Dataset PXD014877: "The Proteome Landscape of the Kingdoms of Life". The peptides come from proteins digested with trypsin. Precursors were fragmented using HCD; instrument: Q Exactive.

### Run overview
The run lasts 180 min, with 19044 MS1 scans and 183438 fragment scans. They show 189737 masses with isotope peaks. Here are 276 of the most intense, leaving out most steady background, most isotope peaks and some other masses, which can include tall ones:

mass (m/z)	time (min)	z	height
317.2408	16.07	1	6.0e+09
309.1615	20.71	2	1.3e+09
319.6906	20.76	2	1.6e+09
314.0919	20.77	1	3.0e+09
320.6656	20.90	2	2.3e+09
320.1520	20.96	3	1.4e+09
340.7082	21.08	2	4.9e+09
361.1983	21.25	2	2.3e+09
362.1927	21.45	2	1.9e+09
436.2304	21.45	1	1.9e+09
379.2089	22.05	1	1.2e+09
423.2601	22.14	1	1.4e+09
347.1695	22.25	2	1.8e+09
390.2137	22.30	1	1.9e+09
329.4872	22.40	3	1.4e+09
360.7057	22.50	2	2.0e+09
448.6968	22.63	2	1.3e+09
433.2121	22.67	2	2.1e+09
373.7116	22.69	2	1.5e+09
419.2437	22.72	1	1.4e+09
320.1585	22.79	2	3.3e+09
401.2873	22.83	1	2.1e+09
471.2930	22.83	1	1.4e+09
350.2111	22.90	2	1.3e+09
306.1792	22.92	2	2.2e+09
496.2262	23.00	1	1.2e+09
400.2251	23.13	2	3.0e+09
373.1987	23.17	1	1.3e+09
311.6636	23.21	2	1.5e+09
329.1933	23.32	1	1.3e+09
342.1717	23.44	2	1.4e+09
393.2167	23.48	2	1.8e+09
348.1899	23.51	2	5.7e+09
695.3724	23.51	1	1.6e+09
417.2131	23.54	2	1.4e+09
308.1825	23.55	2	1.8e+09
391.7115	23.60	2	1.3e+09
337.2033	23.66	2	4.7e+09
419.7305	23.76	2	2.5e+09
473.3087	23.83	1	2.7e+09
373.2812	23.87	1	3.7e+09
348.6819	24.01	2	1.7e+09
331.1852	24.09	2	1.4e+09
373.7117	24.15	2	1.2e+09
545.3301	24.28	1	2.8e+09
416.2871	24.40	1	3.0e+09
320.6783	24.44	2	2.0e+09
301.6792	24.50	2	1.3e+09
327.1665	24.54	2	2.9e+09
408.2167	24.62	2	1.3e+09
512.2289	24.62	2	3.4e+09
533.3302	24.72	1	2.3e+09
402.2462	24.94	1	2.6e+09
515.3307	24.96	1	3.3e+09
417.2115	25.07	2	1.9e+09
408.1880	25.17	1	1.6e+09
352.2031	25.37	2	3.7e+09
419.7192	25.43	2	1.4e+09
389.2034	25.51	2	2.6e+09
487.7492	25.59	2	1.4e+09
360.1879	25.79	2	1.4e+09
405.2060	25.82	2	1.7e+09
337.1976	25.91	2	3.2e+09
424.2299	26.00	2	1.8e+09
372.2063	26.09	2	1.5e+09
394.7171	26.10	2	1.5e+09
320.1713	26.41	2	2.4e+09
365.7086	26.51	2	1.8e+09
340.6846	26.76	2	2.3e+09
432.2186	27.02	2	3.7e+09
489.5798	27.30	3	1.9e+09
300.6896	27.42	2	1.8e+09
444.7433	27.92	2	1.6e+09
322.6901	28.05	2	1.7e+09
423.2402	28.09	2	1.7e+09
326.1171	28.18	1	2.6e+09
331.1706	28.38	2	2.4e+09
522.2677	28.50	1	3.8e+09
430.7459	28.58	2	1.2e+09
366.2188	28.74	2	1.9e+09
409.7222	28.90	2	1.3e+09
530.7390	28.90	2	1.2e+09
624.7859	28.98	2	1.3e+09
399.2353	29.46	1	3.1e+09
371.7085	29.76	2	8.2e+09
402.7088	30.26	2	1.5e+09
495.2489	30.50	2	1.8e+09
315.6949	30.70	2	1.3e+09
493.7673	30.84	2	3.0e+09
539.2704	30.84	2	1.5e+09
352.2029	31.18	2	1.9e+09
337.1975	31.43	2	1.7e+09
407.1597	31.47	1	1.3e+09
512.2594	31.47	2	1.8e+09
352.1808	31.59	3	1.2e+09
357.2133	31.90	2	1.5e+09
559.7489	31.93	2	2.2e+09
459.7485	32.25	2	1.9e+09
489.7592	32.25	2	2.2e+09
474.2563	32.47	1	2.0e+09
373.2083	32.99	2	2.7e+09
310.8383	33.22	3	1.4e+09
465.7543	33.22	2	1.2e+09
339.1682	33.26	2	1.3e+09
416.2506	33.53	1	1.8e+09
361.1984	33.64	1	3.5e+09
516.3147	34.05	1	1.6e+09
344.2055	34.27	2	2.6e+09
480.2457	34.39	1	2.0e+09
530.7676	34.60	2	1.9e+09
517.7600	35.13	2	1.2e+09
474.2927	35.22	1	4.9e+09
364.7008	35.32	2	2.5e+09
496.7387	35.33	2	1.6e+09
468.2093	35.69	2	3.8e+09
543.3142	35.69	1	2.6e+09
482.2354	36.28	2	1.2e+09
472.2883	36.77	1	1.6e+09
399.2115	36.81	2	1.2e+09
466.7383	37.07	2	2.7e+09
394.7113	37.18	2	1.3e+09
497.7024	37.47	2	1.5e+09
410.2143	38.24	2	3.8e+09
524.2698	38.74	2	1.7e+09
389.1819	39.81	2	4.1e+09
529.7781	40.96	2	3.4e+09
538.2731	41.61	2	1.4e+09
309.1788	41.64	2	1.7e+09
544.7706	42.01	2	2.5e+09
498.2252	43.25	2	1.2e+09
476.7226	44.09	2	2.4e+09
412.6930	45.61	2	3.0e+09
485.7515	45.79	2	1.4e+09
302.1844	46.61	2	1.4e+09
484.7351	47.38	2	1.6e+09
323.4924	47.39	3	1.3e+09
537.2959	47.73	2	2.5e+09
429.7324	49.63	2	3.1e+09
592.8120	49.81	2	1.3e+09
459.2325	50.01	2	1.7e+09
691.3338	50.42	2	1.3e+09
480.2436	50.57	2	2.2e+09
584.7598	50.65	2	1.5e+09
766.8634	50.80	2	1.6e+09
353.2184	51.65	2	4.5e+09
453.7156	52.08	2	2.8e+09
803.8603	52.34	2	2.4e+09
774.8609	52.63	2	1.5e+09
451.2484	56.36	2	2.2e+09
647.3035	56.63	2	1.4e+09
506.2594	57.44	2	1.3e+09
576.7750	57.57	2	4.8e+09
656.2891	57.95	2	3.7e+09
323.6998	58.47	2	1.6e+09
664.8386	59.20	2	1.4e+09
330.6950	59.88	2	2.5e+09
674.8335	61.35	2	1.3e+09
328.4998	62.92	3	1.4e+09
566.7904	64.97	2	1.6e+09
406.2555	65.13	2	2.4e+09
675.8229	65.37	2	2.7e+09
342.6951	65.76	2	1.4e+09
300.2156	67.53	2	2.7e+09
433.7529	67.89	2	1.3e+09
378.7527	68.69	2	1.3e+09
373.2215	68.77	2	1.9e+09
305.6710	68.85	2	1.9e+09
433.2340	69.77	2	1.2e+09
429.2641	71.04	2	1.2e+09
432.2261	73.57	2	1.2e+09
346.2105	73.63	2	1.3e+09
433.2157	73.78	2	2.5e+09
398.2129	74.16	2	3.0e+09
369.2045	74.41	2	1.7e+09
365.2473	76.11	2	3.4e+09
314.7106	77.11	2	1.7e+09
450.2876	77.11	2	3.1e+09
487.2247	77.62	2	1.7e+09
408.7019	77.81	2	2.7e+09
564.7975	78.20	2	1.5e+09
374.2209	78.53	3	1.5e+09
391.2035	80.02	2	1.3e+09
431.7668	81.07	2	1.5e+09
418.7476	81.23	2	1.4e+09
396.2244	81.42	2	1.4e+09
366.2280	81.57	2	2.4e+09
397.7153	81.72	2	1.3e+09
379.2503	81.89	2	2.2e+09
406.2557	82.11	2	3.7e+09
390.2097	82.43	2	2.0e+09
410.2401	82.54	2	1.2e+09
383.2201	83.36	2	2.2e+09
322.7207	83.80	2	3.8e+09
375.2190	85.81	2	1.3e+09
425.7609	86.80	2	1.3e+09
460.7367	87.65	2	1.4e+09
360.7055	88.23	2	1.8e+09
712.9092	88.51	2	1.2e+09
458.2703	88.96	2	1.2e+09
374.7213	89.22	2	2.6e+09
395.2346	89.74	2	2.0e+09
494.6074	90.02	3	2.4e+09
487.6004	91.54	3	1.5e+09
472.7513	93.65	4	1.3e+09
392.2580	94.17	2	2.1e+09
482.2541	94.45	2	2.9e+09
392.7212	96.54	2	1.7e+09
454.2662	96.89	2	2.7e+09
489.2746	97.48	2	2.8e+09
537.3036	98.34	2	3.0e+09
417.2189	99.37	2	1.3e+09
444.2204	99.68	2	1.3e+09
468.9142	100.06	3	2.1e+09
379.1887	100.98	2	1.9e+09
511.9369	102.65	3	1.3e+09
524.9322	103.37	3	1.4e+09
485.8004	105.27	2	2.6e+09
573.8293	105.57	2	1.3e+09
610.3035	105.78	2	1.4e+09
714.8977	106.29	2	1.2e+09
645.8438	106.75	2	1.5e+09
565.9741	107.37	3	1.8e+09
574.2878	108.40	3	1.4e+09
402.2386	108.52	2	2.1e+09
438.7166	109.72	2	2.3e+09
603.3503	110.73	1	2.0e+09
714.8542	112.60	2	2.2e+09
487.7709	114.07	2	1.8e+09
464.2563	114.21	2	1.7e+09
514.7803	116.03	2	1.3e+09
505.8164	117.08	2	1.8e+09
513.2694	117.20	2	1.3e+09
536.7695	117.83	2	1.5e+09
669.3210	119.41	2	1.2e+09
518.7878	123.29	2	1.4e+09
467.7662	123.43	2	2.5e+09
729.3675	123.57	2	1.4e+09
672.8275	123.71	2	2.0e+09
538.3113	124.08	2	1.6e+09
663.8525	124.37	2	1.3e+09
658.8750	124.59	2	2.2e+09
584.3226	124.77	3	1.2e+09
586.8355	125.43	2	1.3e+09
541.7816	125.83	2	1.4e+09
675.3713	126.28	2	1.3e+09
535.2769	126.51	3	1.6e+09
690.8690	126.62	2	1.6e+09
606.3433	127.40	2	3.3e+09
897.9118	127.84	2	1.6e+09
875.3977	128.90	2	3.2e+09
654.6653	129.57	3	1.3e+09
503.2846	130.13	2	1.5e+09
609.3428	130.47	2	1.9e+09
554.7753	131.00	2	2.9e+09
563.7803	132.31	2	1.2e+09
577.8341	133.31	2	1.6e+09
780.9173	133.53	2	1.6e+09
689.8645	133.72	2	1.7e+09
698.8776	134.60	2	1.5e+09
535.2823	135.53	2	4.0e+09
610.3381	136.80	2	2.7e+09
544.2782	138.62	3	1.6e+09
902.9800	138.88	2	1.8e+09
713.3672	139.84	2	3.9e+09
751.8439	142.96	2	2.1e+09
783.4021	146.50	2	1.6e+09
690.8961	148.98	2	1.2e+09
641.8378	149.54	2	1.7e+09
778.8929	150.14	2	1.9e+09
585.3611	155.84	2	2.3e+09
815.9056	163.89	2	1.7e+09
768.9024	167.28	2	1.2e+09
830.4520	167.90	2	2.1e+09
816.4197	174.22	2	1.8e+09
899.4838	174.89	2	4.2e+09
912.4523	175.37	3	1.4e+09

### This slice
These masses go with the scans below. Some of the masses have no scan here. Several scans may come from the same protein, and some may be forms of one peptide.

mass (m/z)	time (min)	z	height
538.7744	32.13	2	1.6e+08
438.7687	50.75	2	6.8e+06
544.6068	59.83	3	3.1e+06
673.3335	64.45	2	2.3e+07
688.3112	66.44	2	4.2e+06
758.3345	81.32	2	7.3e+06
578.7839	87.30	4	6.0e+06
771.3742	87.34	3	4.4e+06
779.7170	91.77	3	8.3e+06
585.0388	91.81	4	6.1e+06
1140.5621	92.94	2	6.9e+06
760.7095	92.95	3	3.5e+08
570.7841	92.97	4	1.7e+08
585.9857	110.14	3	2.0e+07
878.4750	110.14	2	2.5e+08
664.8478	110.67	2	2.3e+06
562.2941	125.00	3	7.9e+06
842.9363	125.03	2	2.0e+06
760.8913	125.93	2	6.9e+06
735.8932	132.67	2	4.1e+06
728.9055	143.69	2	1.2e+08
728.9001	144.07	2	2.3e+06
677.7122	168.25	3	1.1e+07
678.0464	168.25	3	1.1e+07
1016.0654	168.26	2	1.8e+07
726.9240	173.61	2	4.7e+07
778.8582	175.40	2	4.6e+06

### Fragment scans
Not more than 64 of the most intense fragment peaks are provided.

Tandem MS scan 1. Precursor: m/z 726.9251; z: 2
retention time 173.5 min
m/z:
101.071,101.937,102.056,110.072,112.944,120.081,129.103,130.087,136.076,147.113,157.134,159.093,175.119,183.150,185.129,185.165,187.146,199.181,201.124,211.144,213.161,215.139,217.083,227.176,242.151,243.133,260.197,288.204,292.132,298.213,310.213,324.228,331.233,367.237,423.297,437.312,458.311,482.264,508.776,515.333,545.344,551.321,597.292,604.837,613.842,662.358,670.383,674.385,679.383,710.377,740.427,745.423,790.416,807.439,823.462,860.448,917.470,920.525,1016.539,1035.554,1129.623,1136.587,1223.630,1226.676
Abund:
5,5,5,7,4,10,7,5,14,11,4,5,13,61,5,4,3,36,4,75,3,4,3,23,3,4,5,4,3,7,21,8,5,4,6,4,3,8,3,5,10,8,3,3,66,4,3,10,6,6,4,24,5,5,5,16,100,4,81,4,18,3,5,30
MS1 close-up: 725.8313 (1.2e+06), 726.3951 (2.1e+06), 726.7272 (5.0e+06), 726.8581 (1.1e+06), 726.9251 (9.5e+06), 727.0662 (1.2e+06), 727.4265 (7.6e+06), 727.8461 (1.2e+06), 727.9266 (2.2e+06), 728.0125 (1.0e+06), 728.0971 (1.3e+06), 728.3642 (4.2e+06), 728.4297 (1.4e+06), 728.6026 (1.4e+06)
Leading candidate: LLPLVGDAESAVLR [0.99]
Ion assignments: imm. E = 102.056, y1 = 175.119, int LP-CO = 183.150, int LV-CO = 185.165, a2 = 199.181, int LP = 211.144, int LV = 213.161, int ES = 217.083, b2 = 227.176, y2 = 288.204, int PLV = 310.213, b3 = 324.228, int PLVG = 367.237, int LPLV = 423.297, b4 = 437.312, y4 = 458.311, int PLVGD = 482.264, y10++ = 508.776, y5 = 545.344, y12-H2O++ = 604.837, y12++ = 613.842, y13++ = 670.383, y6 = 674.385, y7 = 745.423, y8 = 860.448, y9 = 917.470, y10 = 1016.539, y11 = 1129.623, y12 = 1226.676

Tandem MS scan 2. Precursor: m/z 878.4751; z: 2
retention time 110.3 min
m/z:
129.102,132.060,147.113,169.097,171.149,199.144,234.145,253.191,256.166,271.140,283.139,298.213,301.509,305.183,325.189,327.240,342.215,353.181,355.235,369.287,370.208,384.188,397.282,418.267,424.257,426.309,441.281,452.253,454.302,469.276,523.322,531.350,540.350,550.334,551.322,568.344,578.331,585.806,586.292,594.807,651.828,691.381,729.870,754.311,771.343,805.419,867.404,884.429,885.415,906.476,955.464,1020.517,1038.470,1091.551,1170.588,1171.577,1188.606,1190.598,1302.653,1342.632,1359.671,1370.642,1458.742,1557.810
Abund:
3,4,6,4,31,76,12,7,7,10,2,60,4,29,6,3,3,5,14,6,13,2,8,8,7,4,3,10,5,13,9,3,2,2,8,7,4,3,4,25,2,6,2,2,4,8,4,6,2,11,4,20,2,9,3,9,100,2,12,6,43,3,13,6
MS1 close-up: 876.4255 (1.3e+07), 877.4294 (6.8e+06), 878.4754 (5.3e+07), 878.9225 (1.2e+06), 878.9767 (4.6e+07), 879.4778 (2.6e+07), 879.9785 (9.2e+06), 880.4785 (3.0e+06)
Leading candidate: VVVVGNPANTNC(cam)LIASK [0.99]
Ion assignments: y1-H2O = 129.102, y1 = 147.113, int PA = 169.097, a2 = 171.149, b2 = 199.144, y2 = 234.145, int VVG = 256.166, int VGN = 271.140, int NPA = 283.139, b3 = 298.213, y3 = 305.183, int VVVG = 355.235, a4 = 369.287, int VVGN = 370.208, int PANT = 384.188, b4 = 397.282, y4 = 418.267, a5 = 426.309, b5 = 454.302, y5 = 531.350, a6 = 540.350, b6-H2O = 550.334, b6-NH3 = 551.322, b6 = 568.344, y11-H2O++ = 585.806, y11-NH3++ = 586.292, y11++ = 594.807, y12++ = 651.828, y6 = 691.381, y14++ = 729.870, y7 = 805.419, y8 = 906.476, y9 = 1020.517, y10 = 1091.551, y11-H2O = 1170.588, y11-NH3 = 1171.577, y11 = 1188.606, y12 = 1302.653, y13-NH3 = 1342.632, y13 = 1359.671, y14 = 1458.742, y15 = 1557.810

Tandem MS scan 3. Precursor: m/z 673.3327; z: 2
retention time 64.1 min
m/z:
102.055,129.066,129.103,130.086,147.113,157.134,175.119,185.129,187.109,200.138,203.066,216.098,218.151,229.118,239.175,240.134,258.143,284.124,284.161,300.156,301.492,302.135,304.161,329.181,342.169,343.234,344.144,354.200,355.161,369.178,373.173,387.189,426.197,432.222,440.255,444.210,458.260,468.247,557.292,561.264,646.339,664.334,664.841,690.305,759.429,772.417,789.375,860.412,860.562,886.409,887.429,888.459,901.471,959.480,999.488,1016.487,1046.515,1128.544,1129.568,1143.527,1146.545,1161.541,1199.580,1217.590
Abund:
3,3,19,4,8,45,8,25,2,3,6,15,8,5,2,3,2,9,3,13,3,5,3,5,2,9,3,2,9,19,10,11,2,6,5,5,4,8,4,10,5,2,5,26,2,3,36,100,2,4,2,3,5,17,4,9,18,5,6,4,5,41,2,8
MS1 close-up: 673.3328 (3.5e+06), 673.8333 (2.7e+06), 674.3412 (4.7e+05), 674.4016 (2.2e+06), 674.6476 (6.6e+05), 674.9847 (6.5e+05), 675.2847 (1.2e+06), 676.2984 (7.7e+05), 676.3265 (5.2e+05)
Leading candidate: AIDSVAVEEQER [0.99]
Ion assignments: imm. E = 102.055, a2 = 157.134, y1 = 175.119, b2 = 185.129, int SV = 187.109, int DS = 203.066, int ID = 229.118, int SVA-H2O = 240.134, int SVA = 258.143, int DSV-H2O = 284.124, b3 = 300.156, int DSV = 302.135, y2 = 304.161, b4-H2O = 369.178, int DSVA = 373.173, b4 = 387.189, y3 = 432.222, b5-H2O = 468.247, b6 = 557.292, y4 = 561.264, precursor-H2O++ = 664.334, y5 = 690.305, y6 = 789.375, y7 = 860.412, y8 = 959.480, y9 = 1046.515, y10-H2O = 1143.527, y10 = 1161.541
Probable second peptide in the scan: KAEEELGELEAK/2 at m/z 673.34, with y1 = 147.113, b2 = 200.138, y2 = 218.151, b3 = 329.181, y6 = 646.339, y7 = 759.429, b10 = 1128.544, b11 = 1199.580, y11 = 1217.590

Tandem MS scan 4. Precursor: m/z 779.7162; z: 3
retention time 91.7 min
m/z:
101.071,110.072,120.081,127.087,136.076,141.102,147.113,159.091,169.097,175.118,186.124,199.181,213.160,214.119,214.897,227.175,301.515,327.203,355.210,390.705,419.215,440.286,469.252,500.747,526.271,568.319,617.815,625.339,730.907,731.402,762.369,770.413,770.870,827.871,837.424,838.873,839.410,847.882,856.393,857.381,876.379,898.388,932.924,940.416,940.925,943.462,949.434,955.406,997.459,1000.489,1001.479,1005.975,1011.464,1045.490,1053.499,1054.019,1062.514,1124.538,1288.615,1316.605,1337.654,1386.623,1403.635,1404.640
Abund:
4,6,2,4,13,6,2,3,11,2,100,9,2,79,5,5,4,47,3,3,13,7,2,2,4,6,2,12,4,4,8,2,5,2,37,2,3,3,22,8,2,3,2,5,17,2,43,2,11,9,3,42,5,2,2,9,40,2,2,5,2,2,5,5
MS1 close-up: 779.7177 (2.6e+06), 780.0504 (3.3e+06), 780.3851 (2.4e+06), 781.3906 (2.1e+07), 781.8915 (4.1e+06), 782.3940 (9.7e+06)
Leading candidate: NVIIWGNHSSTQYPD(cam)VNHAK [0.35]; or NVIIWGNHSSTQYPDVNH(cam)AK [0.20]; or another sequence or form [0.45]
Ion assignments (top candidate): imm. Q = 101.071, imm. H = 110.072, imm. Y = 136.076, y1 = 147.113, imm. W = 159.091, a2 = 186.124, int II-CO = 199.181, int VI = 213.160, b2 = 214.119, int II = 227.175, b3 = 327.203, y3 = 355.210, y7++ = 419.215, b4 = 440.286, y4 = 469.252, y8++ = 500.747, y5 = 568.319, y13++ = 770.870, y7 = 837.424, y15-NH3++ = 847.882, y15++ = 856.393, y16-NH3++ = 940.925, y16++ = 949.434, y17-NH3++ = 997.459, y8 = 1000.489, y17++ = 1005.975, y18-H2O++ = 1053.499, y18++ = 1062.514, b12 = 1337.654, y12-NH3 = 1386.623

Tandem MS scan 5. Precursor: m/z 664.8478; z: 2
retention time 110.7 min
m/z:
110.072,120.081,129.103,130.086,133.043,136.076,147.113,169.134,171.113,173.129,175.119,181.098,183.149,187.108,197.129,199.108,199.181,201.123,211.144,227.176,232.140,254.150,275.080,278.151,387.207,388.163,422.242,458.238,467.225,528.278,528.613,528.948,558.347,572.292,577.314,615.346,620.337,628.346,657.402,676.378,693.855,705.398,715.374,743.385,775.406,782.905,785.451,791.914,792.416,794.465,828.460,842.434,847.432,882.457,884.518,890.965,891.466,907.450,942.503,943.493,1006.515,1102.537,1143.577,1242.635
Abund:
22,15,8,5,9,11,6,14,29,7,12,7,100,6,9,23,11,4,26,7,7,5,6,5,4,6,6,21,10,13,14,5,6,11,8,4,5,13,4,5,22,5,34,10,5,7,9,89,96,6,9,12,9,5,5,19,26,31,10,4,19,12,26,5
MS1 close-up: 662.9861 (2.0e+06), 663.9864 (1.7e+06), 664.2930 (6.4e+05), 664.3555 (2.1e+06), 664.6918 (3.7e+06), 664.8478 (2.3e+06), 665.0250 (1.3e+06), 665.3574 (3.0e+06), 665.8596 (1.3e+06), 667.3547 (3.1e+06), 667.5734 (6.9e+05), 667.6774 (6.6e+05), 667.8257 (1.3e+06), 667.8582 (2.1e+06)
Leading candidate: LLC(cam)NLSGLPEGR [0.90]
Ion assignments: imm. C(cam) = 133.043, y1 = 175.119, a2 = 199.181, b2 = 227.176, y2 = 232.140, b3 = 387.207, y4 = 458.238, y6 = 628.346, y7 = 715.374, y8 = 828.460, y9 = 942.503, y10 = 1102.537

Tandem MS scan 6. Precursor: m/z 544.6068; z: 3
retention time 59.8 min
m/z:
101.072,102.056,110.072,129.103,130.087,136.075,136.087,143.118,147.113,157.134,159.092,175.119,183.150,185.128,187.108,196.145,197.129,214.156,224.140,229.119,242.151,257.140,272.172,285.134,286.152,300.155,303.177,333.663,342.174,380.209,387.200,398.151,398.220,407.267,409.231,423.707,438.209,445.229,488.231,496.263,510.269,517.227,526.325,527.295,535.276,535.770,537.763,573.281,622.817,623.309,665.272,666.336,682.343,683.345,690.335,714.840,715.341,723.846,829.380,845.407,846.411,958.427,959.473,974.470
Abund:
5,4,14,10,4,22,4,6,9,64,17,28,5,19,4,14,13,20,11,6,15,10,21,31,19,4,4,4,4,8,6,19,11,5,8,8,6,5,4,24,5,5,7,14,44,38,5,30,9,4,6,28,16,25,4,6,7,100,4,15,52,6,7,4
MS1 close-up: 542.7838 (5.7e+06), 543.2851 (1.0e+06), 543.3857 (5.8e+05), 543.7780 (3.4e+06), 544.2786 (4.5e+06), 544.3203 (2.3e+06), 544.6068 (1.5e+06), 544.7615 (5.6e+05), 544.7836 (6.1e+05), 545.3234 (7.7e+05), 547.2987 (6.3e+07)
Leading candidate: AIDSVAVEEQERER via the M+1 peak [0.99]
Ion assignments: imm. Q = 101.072, imm. E = 102.056, a2 = 157.134, y1 = 175.119, b2 = 185.128, int SV = 187.108, int ID = 229.119, y2-H2O = 286.152, b3 = 300.155, y6++ = 423.707, y7++ = 488.231, y8++ = 537.763, y9++ = 573.281, y10++ = 622.817, y11++ = 666.336, y12-H2O++ = 714.840, y12-H2O++ isotope = 715.341, y12++ = 723.846, y6-NH3 = 829.380, y6 = 846.411, y7-NH3 = 958.427

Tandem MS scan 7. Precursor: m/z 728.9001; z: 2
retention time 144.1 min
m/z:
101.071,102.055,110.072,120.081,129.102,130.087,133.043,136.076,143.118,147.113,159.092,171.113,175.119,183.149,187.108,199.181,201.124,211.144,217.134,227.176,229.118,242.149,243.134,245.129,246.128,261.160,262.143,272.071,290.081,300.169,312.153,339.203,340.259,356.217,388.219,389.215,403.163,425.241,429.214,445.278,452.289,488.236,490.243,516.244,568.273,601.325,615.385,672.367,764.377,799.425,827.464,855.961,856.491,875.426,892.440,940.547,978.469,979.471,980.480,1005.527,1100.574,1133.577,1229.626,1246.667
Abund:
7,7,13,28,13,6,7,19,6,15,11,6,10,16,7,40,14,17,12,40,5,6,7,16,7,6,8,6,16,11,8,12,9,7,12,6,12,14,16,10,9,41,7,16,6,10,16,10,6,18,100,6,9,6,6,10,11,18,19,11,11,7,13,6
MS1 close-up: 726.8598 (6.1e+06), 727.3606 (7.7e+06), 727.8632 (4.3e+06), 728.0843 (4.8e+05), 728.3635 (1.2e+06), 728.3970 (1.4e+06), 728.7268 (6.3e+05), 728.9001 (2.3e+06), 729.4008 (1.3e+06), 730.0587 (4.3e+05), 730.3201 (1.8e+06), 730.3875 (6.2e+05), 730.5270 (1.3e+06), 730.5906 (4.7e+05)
Leading candidate: LPLQLQYLPEDK [0.90]
Ion assignments: imm. Q = 101.071, imm. E = 102.055, y1-H2O = 129.102, y1-NH3 = 130.087, imm. Y = 136.076, y1 = 147.113, a2 = 183.149, b2 = 211.144, y2 = 262.143, int PLQ = 339.203, b4 = 452.289, y4 = 488.236, y5 = 601.325, y11++ = 672.367, y6 = 764.377, b7 = 856.491, y7-NH3 = 875.426, y7 = 892.440, y8 = 1005.527, y9 = 1133.577, y10-NH3 = 1229.626, y10 = 1246.667

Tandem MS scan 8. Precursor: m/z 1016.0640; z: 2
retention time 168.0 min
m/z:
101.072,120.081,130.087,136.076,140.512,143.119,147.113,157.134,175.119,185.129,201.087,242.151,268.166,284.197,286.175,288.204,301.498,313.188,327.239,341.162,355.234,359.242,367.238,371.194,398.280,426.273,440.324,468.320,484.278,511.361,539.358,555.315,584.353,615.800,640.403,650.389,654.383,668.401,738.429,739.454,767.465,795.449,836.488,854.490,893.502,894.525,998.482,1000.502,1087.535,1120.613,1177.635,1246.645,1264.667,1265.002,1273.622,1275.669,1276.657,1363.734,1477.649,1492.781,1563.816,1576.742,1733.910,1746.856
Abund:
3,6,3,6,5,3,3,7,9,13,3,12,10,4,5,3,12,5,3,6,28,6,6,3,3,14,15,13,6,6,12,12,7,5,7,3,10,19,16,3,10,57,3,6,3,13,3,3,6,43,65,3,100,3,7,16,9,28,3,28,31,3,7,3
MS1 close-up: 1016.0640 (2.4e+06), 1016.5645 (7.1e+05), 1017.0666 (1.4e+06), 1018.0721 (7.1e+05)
Leading candidate: ALLGLAEVSGPEVGPGPGAALR [0.99]
Ion assignments: a2 = 157.134, y1 = 175.119, b2 = 185.129, int AE = 201.087, int GLA = 242.151, int LLG = 284.197, y2 = 288.204, int GAAL = 313.188, a4 = 327.239, b4 = 355.234, y3 = 359.242, int GLAE = 371.194, a5 = 440.324, b5 = 468.320, a6 = 511.361, b6 = 539.358, y6 = 584.353, a7 = 640.403, b7-H2O = 650.389, b7 = 668.401, y8 = 738.429, b8 = 767.465, y9 = 795.449, b9-H2O = 836.488, b10-H2O = 893.502, y10 = 894.525, y12 = 1120.613, y13 = 1177.635, y14-H2O = 1246.645, y14 = 1264.667, y15 = 1363.734, y16 = 1492.781, y17 = 1563.816, y19 = 1733.910

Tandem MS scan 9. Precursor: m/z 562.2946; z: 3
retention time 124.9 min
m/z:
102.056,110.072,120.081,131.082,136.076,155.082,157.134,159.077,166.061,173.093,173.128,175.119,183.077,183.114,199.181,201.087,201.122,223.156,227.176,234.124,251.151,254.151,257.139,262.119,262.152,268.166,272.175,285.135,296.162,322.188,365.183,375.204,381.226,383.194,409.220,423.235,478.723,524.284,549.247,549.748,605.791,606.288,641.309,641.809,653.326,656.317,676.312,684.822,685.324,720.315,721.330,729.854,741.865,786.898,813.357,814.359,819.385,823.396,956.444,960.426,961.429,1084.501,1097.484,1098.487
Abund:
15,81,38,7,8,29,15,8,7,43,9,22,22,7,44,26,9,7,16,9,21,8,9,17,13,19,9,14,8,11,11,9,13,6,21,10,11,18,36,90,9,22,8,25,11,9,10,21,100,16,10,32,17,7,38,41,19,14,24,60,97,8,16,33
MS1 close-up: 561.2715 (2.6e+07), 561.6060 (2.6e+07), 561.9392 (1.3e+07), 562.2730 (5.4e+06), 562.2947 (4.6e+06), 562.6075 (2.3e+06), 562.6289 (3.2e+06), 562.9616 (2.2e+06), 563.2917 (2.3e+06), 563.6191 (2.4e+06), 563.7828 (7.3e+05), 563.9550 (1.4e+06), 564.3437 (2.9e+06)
Leading candidate: LLFNLQHVEEAESR [0.95]
Ion assignments: imm. E = 102.056, imm. H = 110.072, imm. F = 120.081, y1 = 175.119, a2 = 199.181, b2 = 227.176, y2 = 262.152, int LFN = 375.204, y8++ = 478.723, y11++ = 656.317, y6 = 720.315, y12++ = 729.854, y7 = 819.385, y8 = 956.444, y9 = 1084.501

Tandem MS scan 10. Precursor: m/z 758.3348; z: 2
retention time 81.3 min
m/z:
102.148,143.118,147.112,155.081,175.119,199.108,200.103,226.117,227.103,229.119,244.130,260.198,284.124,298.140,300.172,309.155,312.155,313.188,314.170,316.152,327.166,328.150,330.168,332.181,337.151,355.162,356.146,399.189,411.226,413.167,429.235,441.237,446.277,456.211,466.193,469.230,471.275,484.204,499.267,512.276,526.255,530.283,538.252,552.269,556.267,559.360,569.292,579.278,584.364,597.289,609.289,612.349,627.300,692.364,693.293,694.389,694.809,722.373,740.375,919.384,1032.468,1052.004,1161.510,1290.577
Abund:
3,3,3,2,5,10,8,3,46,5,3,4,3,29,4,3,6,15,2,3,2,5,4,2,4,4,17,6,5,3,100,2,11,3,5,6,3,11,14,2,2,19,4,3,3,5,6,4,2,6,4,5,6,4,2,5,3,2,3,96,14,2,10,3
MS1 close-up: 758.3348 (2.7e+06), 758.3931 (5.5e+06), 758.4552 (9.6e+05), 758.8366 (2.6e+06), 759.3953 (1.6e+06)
Leading candidate: AGPEEIPEEEMER [0.99]
Ion assignments: y1 = 175.119, b3 = 226.117, int GPE = 284.124, a4 = 327.166, b4-H2O = 337.151, b4 = 355.162, int PEE = 356.146, int GPEE = 413.167, a5 = 456.211, b5-H2O = 466.193, int PEEI = 469.230, b5 = 484.204, a6 = 569.292, b6-H2O = 579.278, b6 = 597.289, y5 = 693.293, y7 = 919.384, y8 = 1032.468, y9 = 1161.510

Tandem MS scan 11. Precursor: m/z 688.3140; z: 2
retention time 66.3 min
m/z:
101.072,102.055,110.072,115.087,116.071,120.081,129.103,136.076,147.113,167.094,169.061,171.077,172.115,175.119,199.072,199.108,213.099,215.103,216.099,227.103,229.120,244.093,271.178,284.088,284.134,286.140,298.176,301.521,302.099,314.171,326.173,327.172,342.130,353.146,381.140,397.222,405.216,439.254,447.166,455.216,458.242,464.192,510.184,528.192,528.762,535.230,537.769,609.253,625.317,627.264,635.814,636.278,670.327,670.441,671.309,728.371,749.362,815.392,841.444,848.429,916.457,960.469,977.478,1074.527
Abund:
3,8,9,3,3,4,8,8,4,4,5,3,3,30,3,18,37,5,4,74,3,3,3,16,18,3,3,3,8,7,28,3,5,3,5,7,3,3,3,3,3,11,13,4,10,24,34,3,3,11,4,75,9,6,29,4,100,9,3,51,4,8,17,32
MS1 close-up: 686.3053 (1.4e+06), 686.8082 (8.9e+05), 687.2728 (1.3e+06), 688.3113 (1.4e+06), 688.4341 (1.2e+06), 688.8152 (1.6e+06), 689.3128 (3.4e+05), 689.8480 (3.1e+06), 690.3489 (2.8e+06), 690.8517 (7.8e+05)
Leading candidate: EGDPEVLTAC(cam)ER [0.99]
Ion assignments: a1 = 102.055, b2-H2O = 169.061, y1 = 175.119, int PE-CO = 199.108, int PE = 227.103, int EV = 229.120, b3-H2O = 284.088, b3 = 302.099, int PEV = 326.173, int DPE = 342.130, b4-H2O = 381.140, int PEVL = 439.254, y3-NH3 = 447.166, y3 = 464.192, b5-H2O = 510.184, b5 = 528.192, y9-H2O++ = 528.762, y4 = 535.230, y9++ = 537.769, b6-H2O = 609.253, b6 = 627.264, y5 = 636.278, y6 = 749.362, y7 = 848.429, y8 = 977.478, y9 = 1074.527

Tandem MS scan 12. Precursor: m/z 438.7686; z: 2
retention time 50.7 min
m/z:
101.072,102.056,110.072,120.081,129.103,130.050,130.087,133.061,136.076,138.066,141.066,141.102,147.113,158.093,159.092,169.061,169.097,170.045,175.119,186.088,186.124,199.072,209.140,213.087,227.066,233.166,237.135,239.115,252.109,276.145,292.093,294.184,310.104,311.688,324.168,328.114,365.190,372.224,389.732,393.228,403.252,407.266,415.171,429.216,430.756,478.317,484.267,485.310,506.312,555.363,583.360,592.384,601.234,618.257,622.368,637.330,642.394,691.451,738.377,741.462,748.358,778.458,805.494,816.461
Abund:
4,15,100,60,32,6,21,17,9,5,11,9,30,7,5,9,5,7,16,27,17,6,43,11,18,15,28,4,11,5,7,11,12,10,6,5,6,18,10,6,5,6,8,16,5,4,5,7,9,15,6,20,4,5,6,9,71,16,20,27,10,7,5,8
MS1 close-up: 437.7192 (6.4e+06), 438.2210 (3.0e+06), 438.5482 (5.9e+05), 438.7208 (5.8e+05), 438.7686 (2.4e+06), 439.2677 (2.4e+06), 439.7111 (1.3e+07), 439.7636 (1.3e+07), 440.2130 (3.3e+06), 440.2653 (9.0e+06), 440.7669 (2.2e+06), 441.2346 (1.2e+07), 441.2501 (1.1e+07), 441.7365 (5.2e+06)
Leading candidate: ANVK(cam)IFK [0.90]
Ion assignments: imm. F = 120.081, y1-H2O = 129.103, y1-NH3 = 130.087, y1 = 147.113, a2 = 158.093, b2-NH3 = 169.061, b2 = 186.088, y2 = 294.184, y6++ = 403.252, y3 = 407.266, a5 = 555.363, b5 = 583.360, y4 = 592.384, y5 = 691.451, y6 = 805.494

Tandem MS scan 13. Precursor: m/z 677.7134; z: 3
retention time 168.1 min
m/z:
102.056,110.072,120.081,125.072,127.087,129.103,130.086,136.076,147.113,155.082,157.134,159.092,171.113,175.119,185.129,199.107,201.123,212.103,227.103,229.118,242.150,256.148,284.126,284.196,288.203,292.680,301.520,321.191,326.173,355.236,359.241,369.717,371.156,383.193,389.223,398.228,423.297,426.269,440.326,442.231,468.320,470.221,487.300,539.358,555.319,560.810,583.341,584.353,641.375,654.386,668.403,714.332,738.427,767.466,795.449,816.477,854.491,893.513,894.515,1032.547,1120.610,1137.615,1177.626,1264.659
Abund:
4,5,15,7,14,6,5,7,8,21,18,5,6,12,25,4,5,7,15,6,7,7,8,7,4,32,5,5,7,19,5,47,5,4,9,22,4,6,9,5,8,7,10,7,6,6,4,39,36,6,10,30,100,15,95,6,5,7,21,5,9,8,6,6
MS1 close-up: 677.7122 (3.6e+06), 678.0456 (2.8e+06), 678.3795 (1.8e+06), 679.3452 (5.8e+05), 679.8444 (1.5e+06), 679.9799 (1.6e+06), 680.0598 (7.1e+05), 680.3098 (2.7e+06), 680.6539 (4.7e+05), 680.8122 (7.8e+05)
The same neutral mass as scan 8, in a different charge state and at about the same time. Recurring here: that scan's y3, y6, y8, y9, y10, y12, y13 and y14.
Leading candidate: ALLGLAEVSGPEVGPGPGAALR [0.99]
Ion assignments: imm. E = 102.056, int GP-CO = 127.087, int GP = 155.082, a2 = 157.134, int LG = 171.113, y1 = 175.119, b2 = 185.129, int PE-CO = 199.107, int EV-CO = 201.123, int GPG = 212.103, int PE = 227.103, int EV = 229.118, int GLA = 242.150, int GPE = 284.126, int LLG = 284.196, y2 = 288.203, y6++ = 292.680, y7++ = 321.191, int PEV = 326.173, b4 = 355.236, y3 = 359.241, y8++ = 369.717, int SGPE = 371.156, int GPEV = 383.193, y9++ = 398.228, a5 = 440.326, b5 = 468.320, y5 = 487.300, b6 = 539.358, y12++ = 560.810, y6 = 584.353, y7 = 641.375, b7 = 668.403, y8 = 738.427, b8 = 767.466, y9 = 795.449, b9 = 854.491, b10-H2O = 893.513, y10 = 894.515, y12 = 1120.610, b12 = 1137.615, y13 = 1177.626, y14 = 1264.659

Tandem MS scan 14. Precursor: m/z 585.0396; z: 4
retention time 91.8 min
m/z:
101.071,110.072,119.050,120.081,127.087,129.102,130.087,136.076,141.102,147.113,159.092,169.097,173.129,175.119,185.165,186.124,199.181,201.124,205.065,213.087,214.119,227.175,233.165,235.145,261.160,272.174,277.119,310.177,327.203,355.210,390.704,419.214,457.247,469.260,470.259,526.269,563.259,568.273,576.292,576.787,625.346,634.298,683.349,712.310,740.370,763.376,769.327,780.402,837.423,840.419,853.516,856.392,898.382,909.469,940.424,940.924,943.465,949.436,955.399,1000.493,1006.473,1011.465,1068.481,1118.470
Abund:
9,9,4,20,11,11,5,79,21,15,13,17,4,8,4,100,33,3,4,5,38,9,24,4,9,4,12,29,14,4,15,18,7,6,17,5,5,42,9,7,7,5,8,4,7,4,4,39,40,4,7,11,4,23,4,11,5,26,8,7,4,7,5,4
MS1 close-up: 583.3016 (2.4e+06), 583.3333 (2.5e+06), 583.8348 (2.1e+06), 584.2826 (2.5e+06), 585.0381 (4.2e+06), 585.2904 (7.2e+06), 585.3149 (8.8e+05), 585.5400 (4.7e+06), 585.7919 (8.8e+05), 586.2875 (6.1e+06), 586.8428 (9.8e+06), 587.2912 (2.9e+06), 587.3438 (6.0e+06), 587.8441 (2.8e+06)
Leading candidate: NVIIWGNH(cam)SSTQYPDVNHAK [0.50]; or NVIIWGNHSSTQYPDVNH(cam)AK [0.15]; or another sequence or form [0.35]
Ion assignments (top candidate): imm. Q = 101.071, imm. H = 110.072, y1-H2O = 129.102, y1-NH3 = 130.087, imm. Y = 136.076, y1 = 147.113, imm. W = 159.092, a2 = 186.124, int II-CO = 199.181, y2-NH3 = 201.124, int PD = 213.087, b2 = 214.119, int II = 227.175, b3-NH3 = 310.177, b3 = 327.203, y3 = 355.210, y7++ = 390.704, int PDVNH = 563.259, int PDVNHA = 634.298, y6 = 683.349, y7-NH3 = 763.376, y7 = 780.402, y15++ = 856.392, y16-H2O++ = 940.424, y16-NH3++ = 940.924, y8 = 943.465, y16++ = 949.436

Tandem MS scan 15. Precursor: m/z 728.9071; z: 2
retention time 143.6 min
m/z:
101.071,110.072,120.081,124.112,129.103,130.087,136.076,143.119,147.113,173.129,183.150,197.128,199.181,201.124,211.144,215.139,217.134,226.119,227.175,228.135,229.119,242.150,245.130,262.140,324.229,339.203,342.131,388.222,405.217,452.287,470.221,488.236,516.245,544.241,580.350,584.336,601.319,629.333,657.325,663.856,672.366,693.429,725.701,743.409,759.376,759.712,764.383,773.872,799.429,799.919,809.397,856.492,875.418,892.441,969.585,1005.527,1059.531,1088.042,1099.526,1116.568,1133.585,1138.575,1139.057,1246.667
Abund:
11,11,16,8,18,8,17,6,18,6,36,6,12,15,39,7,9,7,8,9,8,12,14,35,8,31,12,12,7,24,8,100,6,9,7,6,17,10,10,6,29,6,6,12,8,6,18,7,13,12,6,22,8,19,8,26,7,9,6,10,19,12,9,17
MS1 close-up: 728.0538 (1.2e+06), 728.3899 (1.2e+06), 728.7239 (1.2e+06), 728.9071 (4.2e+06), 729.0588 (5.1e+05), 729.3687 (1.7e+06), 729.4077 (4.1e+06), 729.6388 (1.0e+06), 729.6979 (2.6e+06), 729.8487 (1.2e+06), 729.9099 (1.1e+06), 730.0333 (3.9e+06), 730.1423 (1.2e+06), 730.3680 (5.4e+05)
The same precursor as scan 7. Shared peaks include scan 7's y4, y5, y6, y7, y8, y9, y10 and y11++.
Leading candidate: LPLQLQYLPEDK [0.99]
Ion assignments: imm. Q = 101.071, y1-H2O = 129.103, y1-NH3 = 130.087, imm. Y = 136.076, y1 = 147.113, a2 = 183.150, b2 = 211.144, int LQ = 242.150, y2 = 262.140, b3 = 324.229, int PLQ = 339.203, int PED = 342.131, int LQY = 405.217, b4 = 452.287, y4-H2O = 470.221, y4 = 488.236, int PLQLQ = 580.350, y5 = 601.319, y11-NH3++ = 663.856, y11++ = 672.366, b6 = 693.429, int PLQLQY = 743.409, y6 = 764.383, b7 = 856.492, y7-NH3 = 875.418, y7 = 892.441, b8 = 969.585, y8 = 1005.527, y9-NH3 = 1116.568, y9 = 1133.585, y10 = 1246.667

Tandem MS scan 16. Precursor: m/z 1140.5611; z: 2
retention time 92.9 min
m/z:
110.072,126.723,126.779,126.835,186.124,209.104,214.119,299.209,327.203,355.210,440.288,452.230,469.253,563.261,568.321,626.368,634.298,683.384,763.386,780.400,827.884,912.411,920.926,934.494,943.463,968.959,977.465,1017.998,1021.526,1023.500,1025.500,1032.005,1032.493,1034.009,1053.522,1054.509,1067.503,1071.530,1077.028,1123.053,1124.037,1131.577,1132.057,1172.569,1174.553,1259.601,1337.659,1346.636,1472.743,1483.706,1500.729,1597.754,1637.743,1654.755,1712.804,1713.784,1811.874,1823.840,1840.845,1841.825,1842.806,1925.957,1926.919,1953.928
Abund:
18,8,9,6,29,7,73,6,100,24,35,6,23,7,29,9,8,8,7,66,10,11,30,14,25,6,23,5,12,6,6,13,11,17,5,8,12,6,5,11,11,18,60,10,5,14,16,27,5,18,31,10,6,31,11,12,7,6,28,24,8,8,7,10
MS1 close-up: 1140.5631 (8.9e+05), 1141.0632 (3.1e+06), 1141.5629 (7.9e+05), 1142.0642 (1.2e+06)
Leading candidate: NVIIWGNHSSTQYPDVNHAK [0.99]
Ion assignments: imm. H = 110.072, a2 = 186.124, int HA = 209.104, b2 = 214.119, a3 = 299.209, b3 = 327.203, y3 = 355.210, b4 = 440.288, y4-NH3 = 452.230, y4 = 469.253, int PDVNH = 563.261, y5 = 568.321, b5 = 626.368, int PDVNHA = 634.298, b6 = 683.384, y7 = 780.400, y15++ = 827.884, y16-NH3++ = 912.411, y16++ = 920.926, b8 = 934.494, y8 = 943.463, y17-NH3++ = 968.959, y17++ = 977.465, b9 = 1021.526, y18-NH3++ = 1025.500, y18++ = 1034.009, y9-H2O = 1053.522, y9-NH3 = 1054.509, b19++ = 1067.503, y9 = 1071.530, precursor-NH3++ = 1132.057, y10 = 1172.569, y11 = 1259.601, b12 = 1337.659, y12 = 1346.636, y13 = 1483.706, b13 = 1500.729, y15-NH3 = 1637.743, y15 = 1654.755, b15 = 1712.804, b16 = 1811.874, y16 = 1840.845, y17 = 1953.928

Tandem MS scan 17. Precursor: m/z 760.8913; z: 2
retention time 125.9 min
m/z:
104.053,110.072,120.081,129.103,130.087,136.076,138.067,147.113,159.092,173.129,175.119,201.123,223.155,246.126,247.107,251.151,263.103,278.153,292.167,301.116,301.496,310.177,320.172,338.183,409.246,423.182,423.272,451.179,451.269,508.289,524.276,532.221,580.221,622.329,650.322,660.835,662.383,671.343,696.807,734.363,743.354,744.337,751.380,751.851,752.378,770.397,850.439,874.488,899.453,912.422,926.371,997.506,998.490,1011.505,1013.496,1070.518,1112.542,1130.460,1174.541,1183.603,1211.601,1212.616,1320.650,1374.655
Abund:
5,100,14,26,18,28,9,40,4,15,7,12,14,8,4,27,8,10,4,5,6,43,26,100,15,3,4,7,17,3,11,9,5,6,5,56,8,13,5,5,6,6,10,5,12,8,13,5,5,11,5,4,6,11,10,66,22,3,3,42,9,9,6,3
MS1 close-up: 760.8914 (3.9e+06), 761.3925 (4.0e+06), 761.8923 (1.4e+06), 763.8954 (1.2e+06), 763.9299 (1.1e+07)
Leading candidate: not identified

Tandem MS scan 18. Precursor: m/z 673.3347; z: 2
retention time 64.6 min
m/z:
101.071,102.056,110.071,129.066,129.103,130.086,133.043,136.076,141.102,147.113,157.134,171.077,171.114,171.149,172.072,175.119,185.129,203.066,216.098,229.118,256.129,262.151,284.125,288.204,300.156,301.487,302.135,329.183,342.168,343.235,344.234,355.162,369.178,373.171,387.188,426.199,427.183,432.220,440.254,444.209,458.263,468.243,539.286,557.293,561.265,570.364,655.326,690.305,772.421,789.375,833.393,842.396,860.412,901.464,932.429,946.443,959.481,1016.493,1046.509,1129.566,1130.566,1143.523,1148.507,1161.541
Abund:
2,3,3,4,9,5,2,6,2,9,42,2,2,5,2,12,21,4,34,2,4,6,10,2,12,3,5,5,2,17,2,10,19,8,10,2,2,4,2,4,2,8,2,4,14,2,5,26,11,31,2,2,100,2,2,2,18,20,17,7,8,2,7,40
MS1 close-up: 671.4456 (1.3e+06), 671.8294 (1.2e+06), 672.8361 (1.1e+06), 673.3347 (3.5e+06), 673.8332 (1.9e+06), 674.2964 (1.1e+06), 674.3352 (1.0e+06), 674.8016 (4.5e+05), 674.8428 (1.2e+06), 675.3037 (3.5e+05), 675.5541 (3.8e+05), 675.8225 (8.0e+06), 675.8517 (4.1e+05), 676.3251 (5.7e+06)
The same precursor as scan 3. Shared peaks include that scan's y3, y4, y5, y6, y7, y8, y9 and y10.
Leading candidate: AIDSVAVEEQER [0.99]
Ion assignments: imm. Q = 101.071, imm. E = 102.056, a2 = 157.134, int VA = 171.114, y1 = 175.119, b2 = 185.129, int DS = 203.066, int ID = 229.118, int DSV-H2O = 284.125, b3 = 300.156, int DSV = 302.135, b4-H2O = 369.178, int DSVA = 373.171, b4 = 387.188, y3 = 432.220, b5-H2O = 468.243, b6-H2O = 539.286, b6 = 557.293, y4 = 561.265, y5 = 690.305, y6 = 789.375, y7-H2O = 842.396, y7 = 860.412, y8 = 959.481, y9 = 1046.509, y10-H2O = 1143.523, y10 = 1161.541

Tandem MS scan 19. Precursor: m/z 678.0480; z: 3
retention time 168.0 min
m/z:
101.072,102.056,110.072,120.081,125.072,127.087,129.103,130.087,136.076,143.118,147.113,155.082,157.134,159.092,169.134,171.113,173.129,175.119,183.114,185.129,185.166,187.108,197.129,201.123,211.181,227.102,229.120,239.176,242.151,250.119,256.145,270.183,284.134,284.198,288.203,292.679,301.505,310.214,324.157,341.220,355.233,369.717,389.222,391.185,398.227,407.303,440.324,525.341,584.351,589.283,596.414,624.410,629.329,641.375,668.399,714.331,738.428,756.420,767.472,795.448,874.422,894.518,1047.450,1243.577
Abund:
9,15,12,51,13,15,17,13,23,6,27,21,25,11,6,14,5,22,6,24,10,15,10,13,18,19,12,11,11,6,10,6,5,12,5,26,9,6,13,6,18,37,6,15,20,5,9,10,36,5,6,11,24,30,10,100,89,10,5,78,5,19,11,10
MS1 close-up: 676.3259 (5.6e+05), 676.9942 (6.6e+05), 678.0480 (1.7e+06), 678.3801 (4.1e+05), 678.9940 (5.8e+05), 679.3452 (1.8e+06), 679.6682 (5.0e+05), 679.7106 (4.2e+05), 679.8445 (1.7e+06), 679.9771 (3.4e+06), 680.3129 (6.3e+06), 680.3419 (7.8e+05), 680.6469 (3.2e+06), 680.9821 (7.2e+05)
Leading candidate: ALLGLAEVSGPEVGPGPGAALR via the M+1 peak [0.99]
Ion assignments: imm. E = 102.056, a2 = 157.134, y1 = 175.119, b2 = 185.129, int GLA = 242.151, int LLG = 284.198, y2 = 288.203, y6++ = 292.679, b4 = 355.233, y8++ = 369.717, y9++ = 398.227, y6 = 584.351, y7 = 641.375, b7 = 668.399, y8 = 738.428, b8 = 767.472, y9 = 795.448, y10 = 894.518

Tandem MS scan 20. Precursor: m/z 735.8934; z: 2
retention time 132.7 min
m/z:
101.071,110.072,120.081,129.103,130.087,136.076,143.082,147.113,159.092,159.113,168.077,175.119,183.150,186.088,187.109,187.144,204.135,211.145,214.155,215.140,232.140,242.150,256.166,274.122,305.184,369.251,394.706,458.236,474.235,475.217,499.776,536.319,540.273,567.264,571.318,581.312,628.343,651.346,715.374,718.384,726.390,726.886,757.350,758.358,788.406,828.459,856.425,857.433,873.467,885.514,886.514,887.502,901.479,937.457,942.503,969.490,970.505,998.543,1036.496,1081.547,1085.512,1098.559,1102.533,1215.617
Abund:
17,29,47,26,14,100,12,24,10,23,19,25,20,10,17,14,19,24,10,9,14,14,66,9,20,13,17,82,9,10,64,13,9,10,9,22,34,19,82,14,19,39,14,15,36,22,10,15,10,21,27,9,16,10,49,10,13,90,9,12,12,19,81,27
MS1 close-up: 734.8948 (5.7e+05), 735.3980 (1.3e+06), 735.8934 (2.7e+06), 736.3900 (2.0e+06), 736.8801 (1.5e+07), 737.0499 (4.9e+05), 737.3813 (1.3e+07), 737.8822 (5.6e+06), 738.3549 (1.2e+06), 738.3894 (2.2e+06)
Compared with scan 5, this peptide measures about 142.09 Da heavier. The peaks in common include that scan's y1, y2, y4, y6, y7, y8, y9 and y10.
Leading candidate: AALLC(cam)NLSGLPEGR [0.99]
Ion assignments: b2 = 143.082, y1 = 175.119, y2 = 232.140, b3 = 256.166, b4 = 369.251, y4 = 458.236, y5 = 571.318, y6 = 628.343, y7 = 715.374, precursor-H2O++ = 726.886, y8 = 828.459, y9 = 942.503, y10-NH3 = 1085.512, y10 = 1102.533, y11 = 1215.617

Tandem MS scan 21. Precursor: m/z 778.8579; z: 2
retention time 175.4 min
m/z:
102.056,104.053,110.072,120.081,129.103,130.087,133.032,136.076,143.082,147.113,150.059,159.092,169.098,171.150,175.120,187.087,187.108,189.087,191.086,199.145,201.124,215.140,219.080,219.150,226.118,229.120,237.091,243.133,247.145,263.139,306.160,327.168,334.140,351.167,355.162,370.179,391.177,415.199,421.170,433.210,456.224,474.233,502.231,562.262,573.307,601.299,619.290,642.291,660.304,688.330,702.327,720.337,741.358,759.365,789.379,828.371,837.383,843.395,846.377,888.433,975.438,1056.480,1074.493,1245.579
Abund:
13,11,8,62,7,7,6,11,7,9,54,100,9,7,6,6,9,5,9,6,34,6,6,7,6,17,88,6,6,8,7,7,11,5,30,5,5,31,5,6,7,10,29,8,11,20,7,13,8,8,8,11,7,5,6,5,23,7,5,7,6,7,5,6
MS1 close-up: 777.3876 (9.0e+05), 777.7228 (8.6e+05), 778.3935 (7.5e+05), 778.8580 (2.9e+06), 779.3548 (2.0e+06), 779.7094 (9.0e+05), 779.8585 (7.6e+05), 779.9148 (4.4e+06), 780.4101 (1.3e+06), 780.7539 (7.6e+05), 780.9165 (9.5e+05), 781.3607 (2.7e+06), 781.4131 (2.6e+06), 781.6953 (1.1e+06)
Leading candidate: DIWFGTPAGEFVSM [0.99]
Ion assignments: imm. E = 102.056, imm. M = 104.053, imm. F = 120.081, y1 = 150.059, imm. W = 159.092, int PA = 169.098, int VS = 187.108, a2 = 201.124, y2-H2O = 219.080, int FV-CO = 219.150, int PAG = 226.118, b2 = 229.120, y2 = 237.091, int FV = 247.145, int GTPA = 327.168, int GEF = 334.140, int PAGE = 355.162, int WFG = 391.177, b3 = 415.199, int GEFV = 433.210, int PAGEF = 502.231, int PAGEFV = 601.299, b5 = 619.290, b6-H2O = 702.327, b6 = 720.337, y8 = 837.383, b8 = 888.433, b10-H2O = 1056.480, b10 = 1074.493

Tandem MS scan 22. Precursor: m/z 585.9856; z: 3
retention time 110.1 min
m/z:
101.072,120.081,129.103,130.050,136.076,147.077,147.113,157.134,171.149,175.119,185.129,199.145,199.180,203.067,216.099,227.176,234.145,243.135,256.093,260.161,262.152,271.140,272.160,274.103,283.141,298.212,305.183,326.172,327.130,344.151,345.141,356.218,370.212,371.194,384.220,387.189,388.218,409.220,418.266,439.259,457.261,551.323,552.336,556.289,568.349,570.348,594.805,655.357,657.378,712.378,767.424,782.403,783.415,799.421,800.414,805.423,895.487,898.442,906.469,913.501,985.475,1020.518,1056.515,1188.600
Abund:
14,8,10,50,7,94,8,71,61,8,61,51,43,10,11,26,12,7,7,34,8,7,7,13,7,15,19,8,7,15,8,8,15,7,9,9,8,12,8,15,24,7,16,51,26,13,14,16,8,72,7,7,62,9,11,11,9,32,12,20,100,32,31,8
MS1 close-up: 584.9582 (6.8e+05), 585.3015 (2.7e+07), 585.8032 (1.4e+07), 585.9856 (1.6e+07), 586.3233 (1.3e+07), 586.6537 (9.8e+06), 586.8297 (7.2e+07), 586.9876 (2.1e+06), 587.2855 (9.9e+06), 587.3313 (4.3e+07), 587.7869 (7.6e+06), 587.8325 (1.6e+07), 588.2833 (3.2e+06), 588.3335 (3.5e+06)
Same neutral mass as scan 2, at another charge and at about the same time. The peaks in common include that scan's y2, y3, y4, y7, y8, y9, y11 and y11++.
Leading candidate: VVVVGNPANTNC(cam)LIASK [0.99]
Ion assignments: y1-H2O = 129.103, y1 = 147.113, a2 = 171.149, b2 = 199.145, y2 = 234.145, int VGN = 271.140, int IAS = 272.160, int NPA = 283.141, b3 = 298.212, y3 = 305.183, int VVGN = 370.212, y4 = 418.266, b6-NH3 = 551.323, b6 = 568.349, y11++ = 594.805, y7 = 805.423, y8 = 906.469, y9 = 1020.518, y11 = 1188.600

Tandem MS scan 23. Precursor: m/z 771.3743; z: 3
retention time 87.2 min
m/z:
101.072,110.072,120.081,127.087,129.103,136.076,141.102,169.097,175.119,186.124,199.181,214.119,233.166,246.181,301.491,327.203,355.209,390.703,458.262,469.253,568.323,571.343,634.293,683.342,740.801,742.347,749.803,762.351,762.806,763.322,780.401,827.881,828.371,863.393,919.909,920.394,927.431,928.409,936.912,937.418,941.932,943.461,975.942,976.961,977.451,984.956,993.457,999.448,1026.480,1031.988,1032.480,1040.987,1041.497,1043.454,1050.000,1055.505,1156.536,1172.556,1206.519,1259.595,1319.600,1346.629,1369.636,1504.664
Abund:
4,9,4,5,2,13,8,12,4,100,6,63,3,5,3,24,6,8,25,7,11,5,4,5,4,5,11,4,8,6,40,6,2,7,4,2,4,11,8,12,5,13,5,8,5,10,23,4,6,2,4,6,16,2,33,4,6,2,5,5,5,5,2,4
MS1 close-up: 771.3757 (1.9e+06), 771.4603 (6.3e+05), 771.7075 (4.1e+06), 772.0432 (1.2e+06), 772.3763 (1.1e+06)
Against scan 16, the neutral mass is about 31.99 Da heavier. Shared peaks include that scan's y4, y5, y7, y8, y10, y11, y12 and y15++. Shifted by that mass, divided by the ion's charge: that scan's b12 to 1369.636, y16++ to 936.912, y17++ to 993.457, y18++ to 1050.000.
Leading candidate: NVIIW(diox)GNHSSTQYPDVNHAK [0.90]
Ion assignments: imm. Q = 101.072, imm. H = 110.072, y1-H2O = 129.103, imm. Y = 136.076, a2 = 186.124, b2 = 214.119, b3 = 327.203, y3 = 355.209, y7++ = 390.703, y4 = 469.253, y5 = 568.323, int PDVNHA = 634.293, y6 = 683.342, y13++ = 742.347, y7 = 780.401, y15++ = 827.881, y16-NH3++ = 928.409, y16++ = 936.912, y16++ isotope = 937.418, y8 = 943.461, y17-NH3++ = 984.956, y17++ = 993.457, y18-H2O++ = 1040.987, y18-NH3++ = 1041.497, y18++ = 1050.000, y10 = 1172.556, y11 = 1259.595, y12 = 1346.629, b12 = 1369.636

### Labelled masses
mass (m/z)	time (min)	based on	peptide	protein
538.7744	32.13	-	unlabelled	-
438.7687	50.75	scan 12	ANVK(cam)IFK	MDH1 (or a close relative)
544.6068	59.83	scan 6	AIDSVAVEEQERER via the M+1 peak	EFR3B
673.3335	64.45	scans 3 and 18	AIDSVAVEEQER	EFR3B
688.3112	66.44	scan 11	EGDPEVLTAC(cam)ER	HGH1
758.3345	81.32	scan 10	AGPEEIPEEEMER	HGH1
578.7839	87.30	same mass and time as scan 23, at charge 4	NVIIW(diox)GNHSSTQYPDVNHAK	MDH1
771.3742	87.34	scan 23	NVIIW(diox)GNHSSTQYPDVNHAK	MDH1
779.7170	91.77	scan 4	NVIIWGNHSSTQYPD(cam)VNHAK (only a guess)	MDH1, if the peptide is right
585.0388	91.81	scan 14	NVIIWGNH(cam)SSTQYPDVNHAK (only a guess)	MDH1, if the peptide is right
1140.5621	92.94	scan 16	NVIIWGNHSSTQYPDVNHAK	MDH1
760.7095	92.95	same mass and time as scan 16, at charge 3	NVIIWGNHSSTQYPDVNHAK	MDH1
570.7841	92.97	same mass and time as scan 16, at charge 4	NVIIWGNHSSTQYPDVNHAK	MDH1
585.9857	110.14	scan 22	VVVVGNPANTNC(cam)LIASK	MDH1
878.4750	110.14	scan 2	VVVVGNPANTNC(cam)LIASK	MDH1
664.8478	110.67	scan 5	LLC(cam)NLSGLPEGR	HGH1
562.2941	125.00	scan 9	LLFNLQHVEEAESR	EFR3B
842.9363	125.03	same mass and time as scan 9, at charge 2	LLFNLQHVEEAESR	EFR3B
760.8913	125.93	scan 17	unlabelled	-
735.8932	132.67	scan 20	AALLC(cam)NLSGLPEGR	HGH1
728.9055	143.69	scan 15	LPLQLQYLPEDK	HGH1
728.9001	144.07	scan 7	LPLQLQYLPEDK	HGH1
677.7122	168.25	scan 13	ALLGLAEVSGPEVGPGPGAALR	HGH1
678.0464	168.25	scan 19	ALLGLAEVSGPEVGPGPGAALR via the M+1 peak	HGH1
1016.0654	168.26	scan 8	ALLGLAEVSGPEVGPGPGAALR	HGH1
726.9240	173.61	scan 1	LLPLVGDAESAVLR	HGH1
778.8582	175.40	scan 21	DIWFGTPAGEFVSM	MDH1

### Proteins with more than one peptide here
- Scans 1, 5, 7, 8, 10, 11, 13, 15, 19 and 20: 7 peptides of Protein HGH1 homolog (HGH1, A0A8V0Y6C7). These scans cover residues 52-73, 151-164, 178-191, 227-251 and 296-307 of its 407 residues.
- Scans 2, 12, 16, 21, 22 and 23: 4 peptides of Malate dehydrogenase, cytoplasmic (MDH1, Q5ZME2). These scans cover residues 104-110, 126-142, 180-199 and 256-269 of its 334 residues. 1 of the peptides could also come from a close relative. Scans 4 and 14 may belong here too.
- Scans 3, 6, 9 and 18: 3 peptides of Protein EFR3 homolog B (EFR3B, A0A8V0YEG3). These scans cover residues 403-416 and 932-945 of its 1019 residues.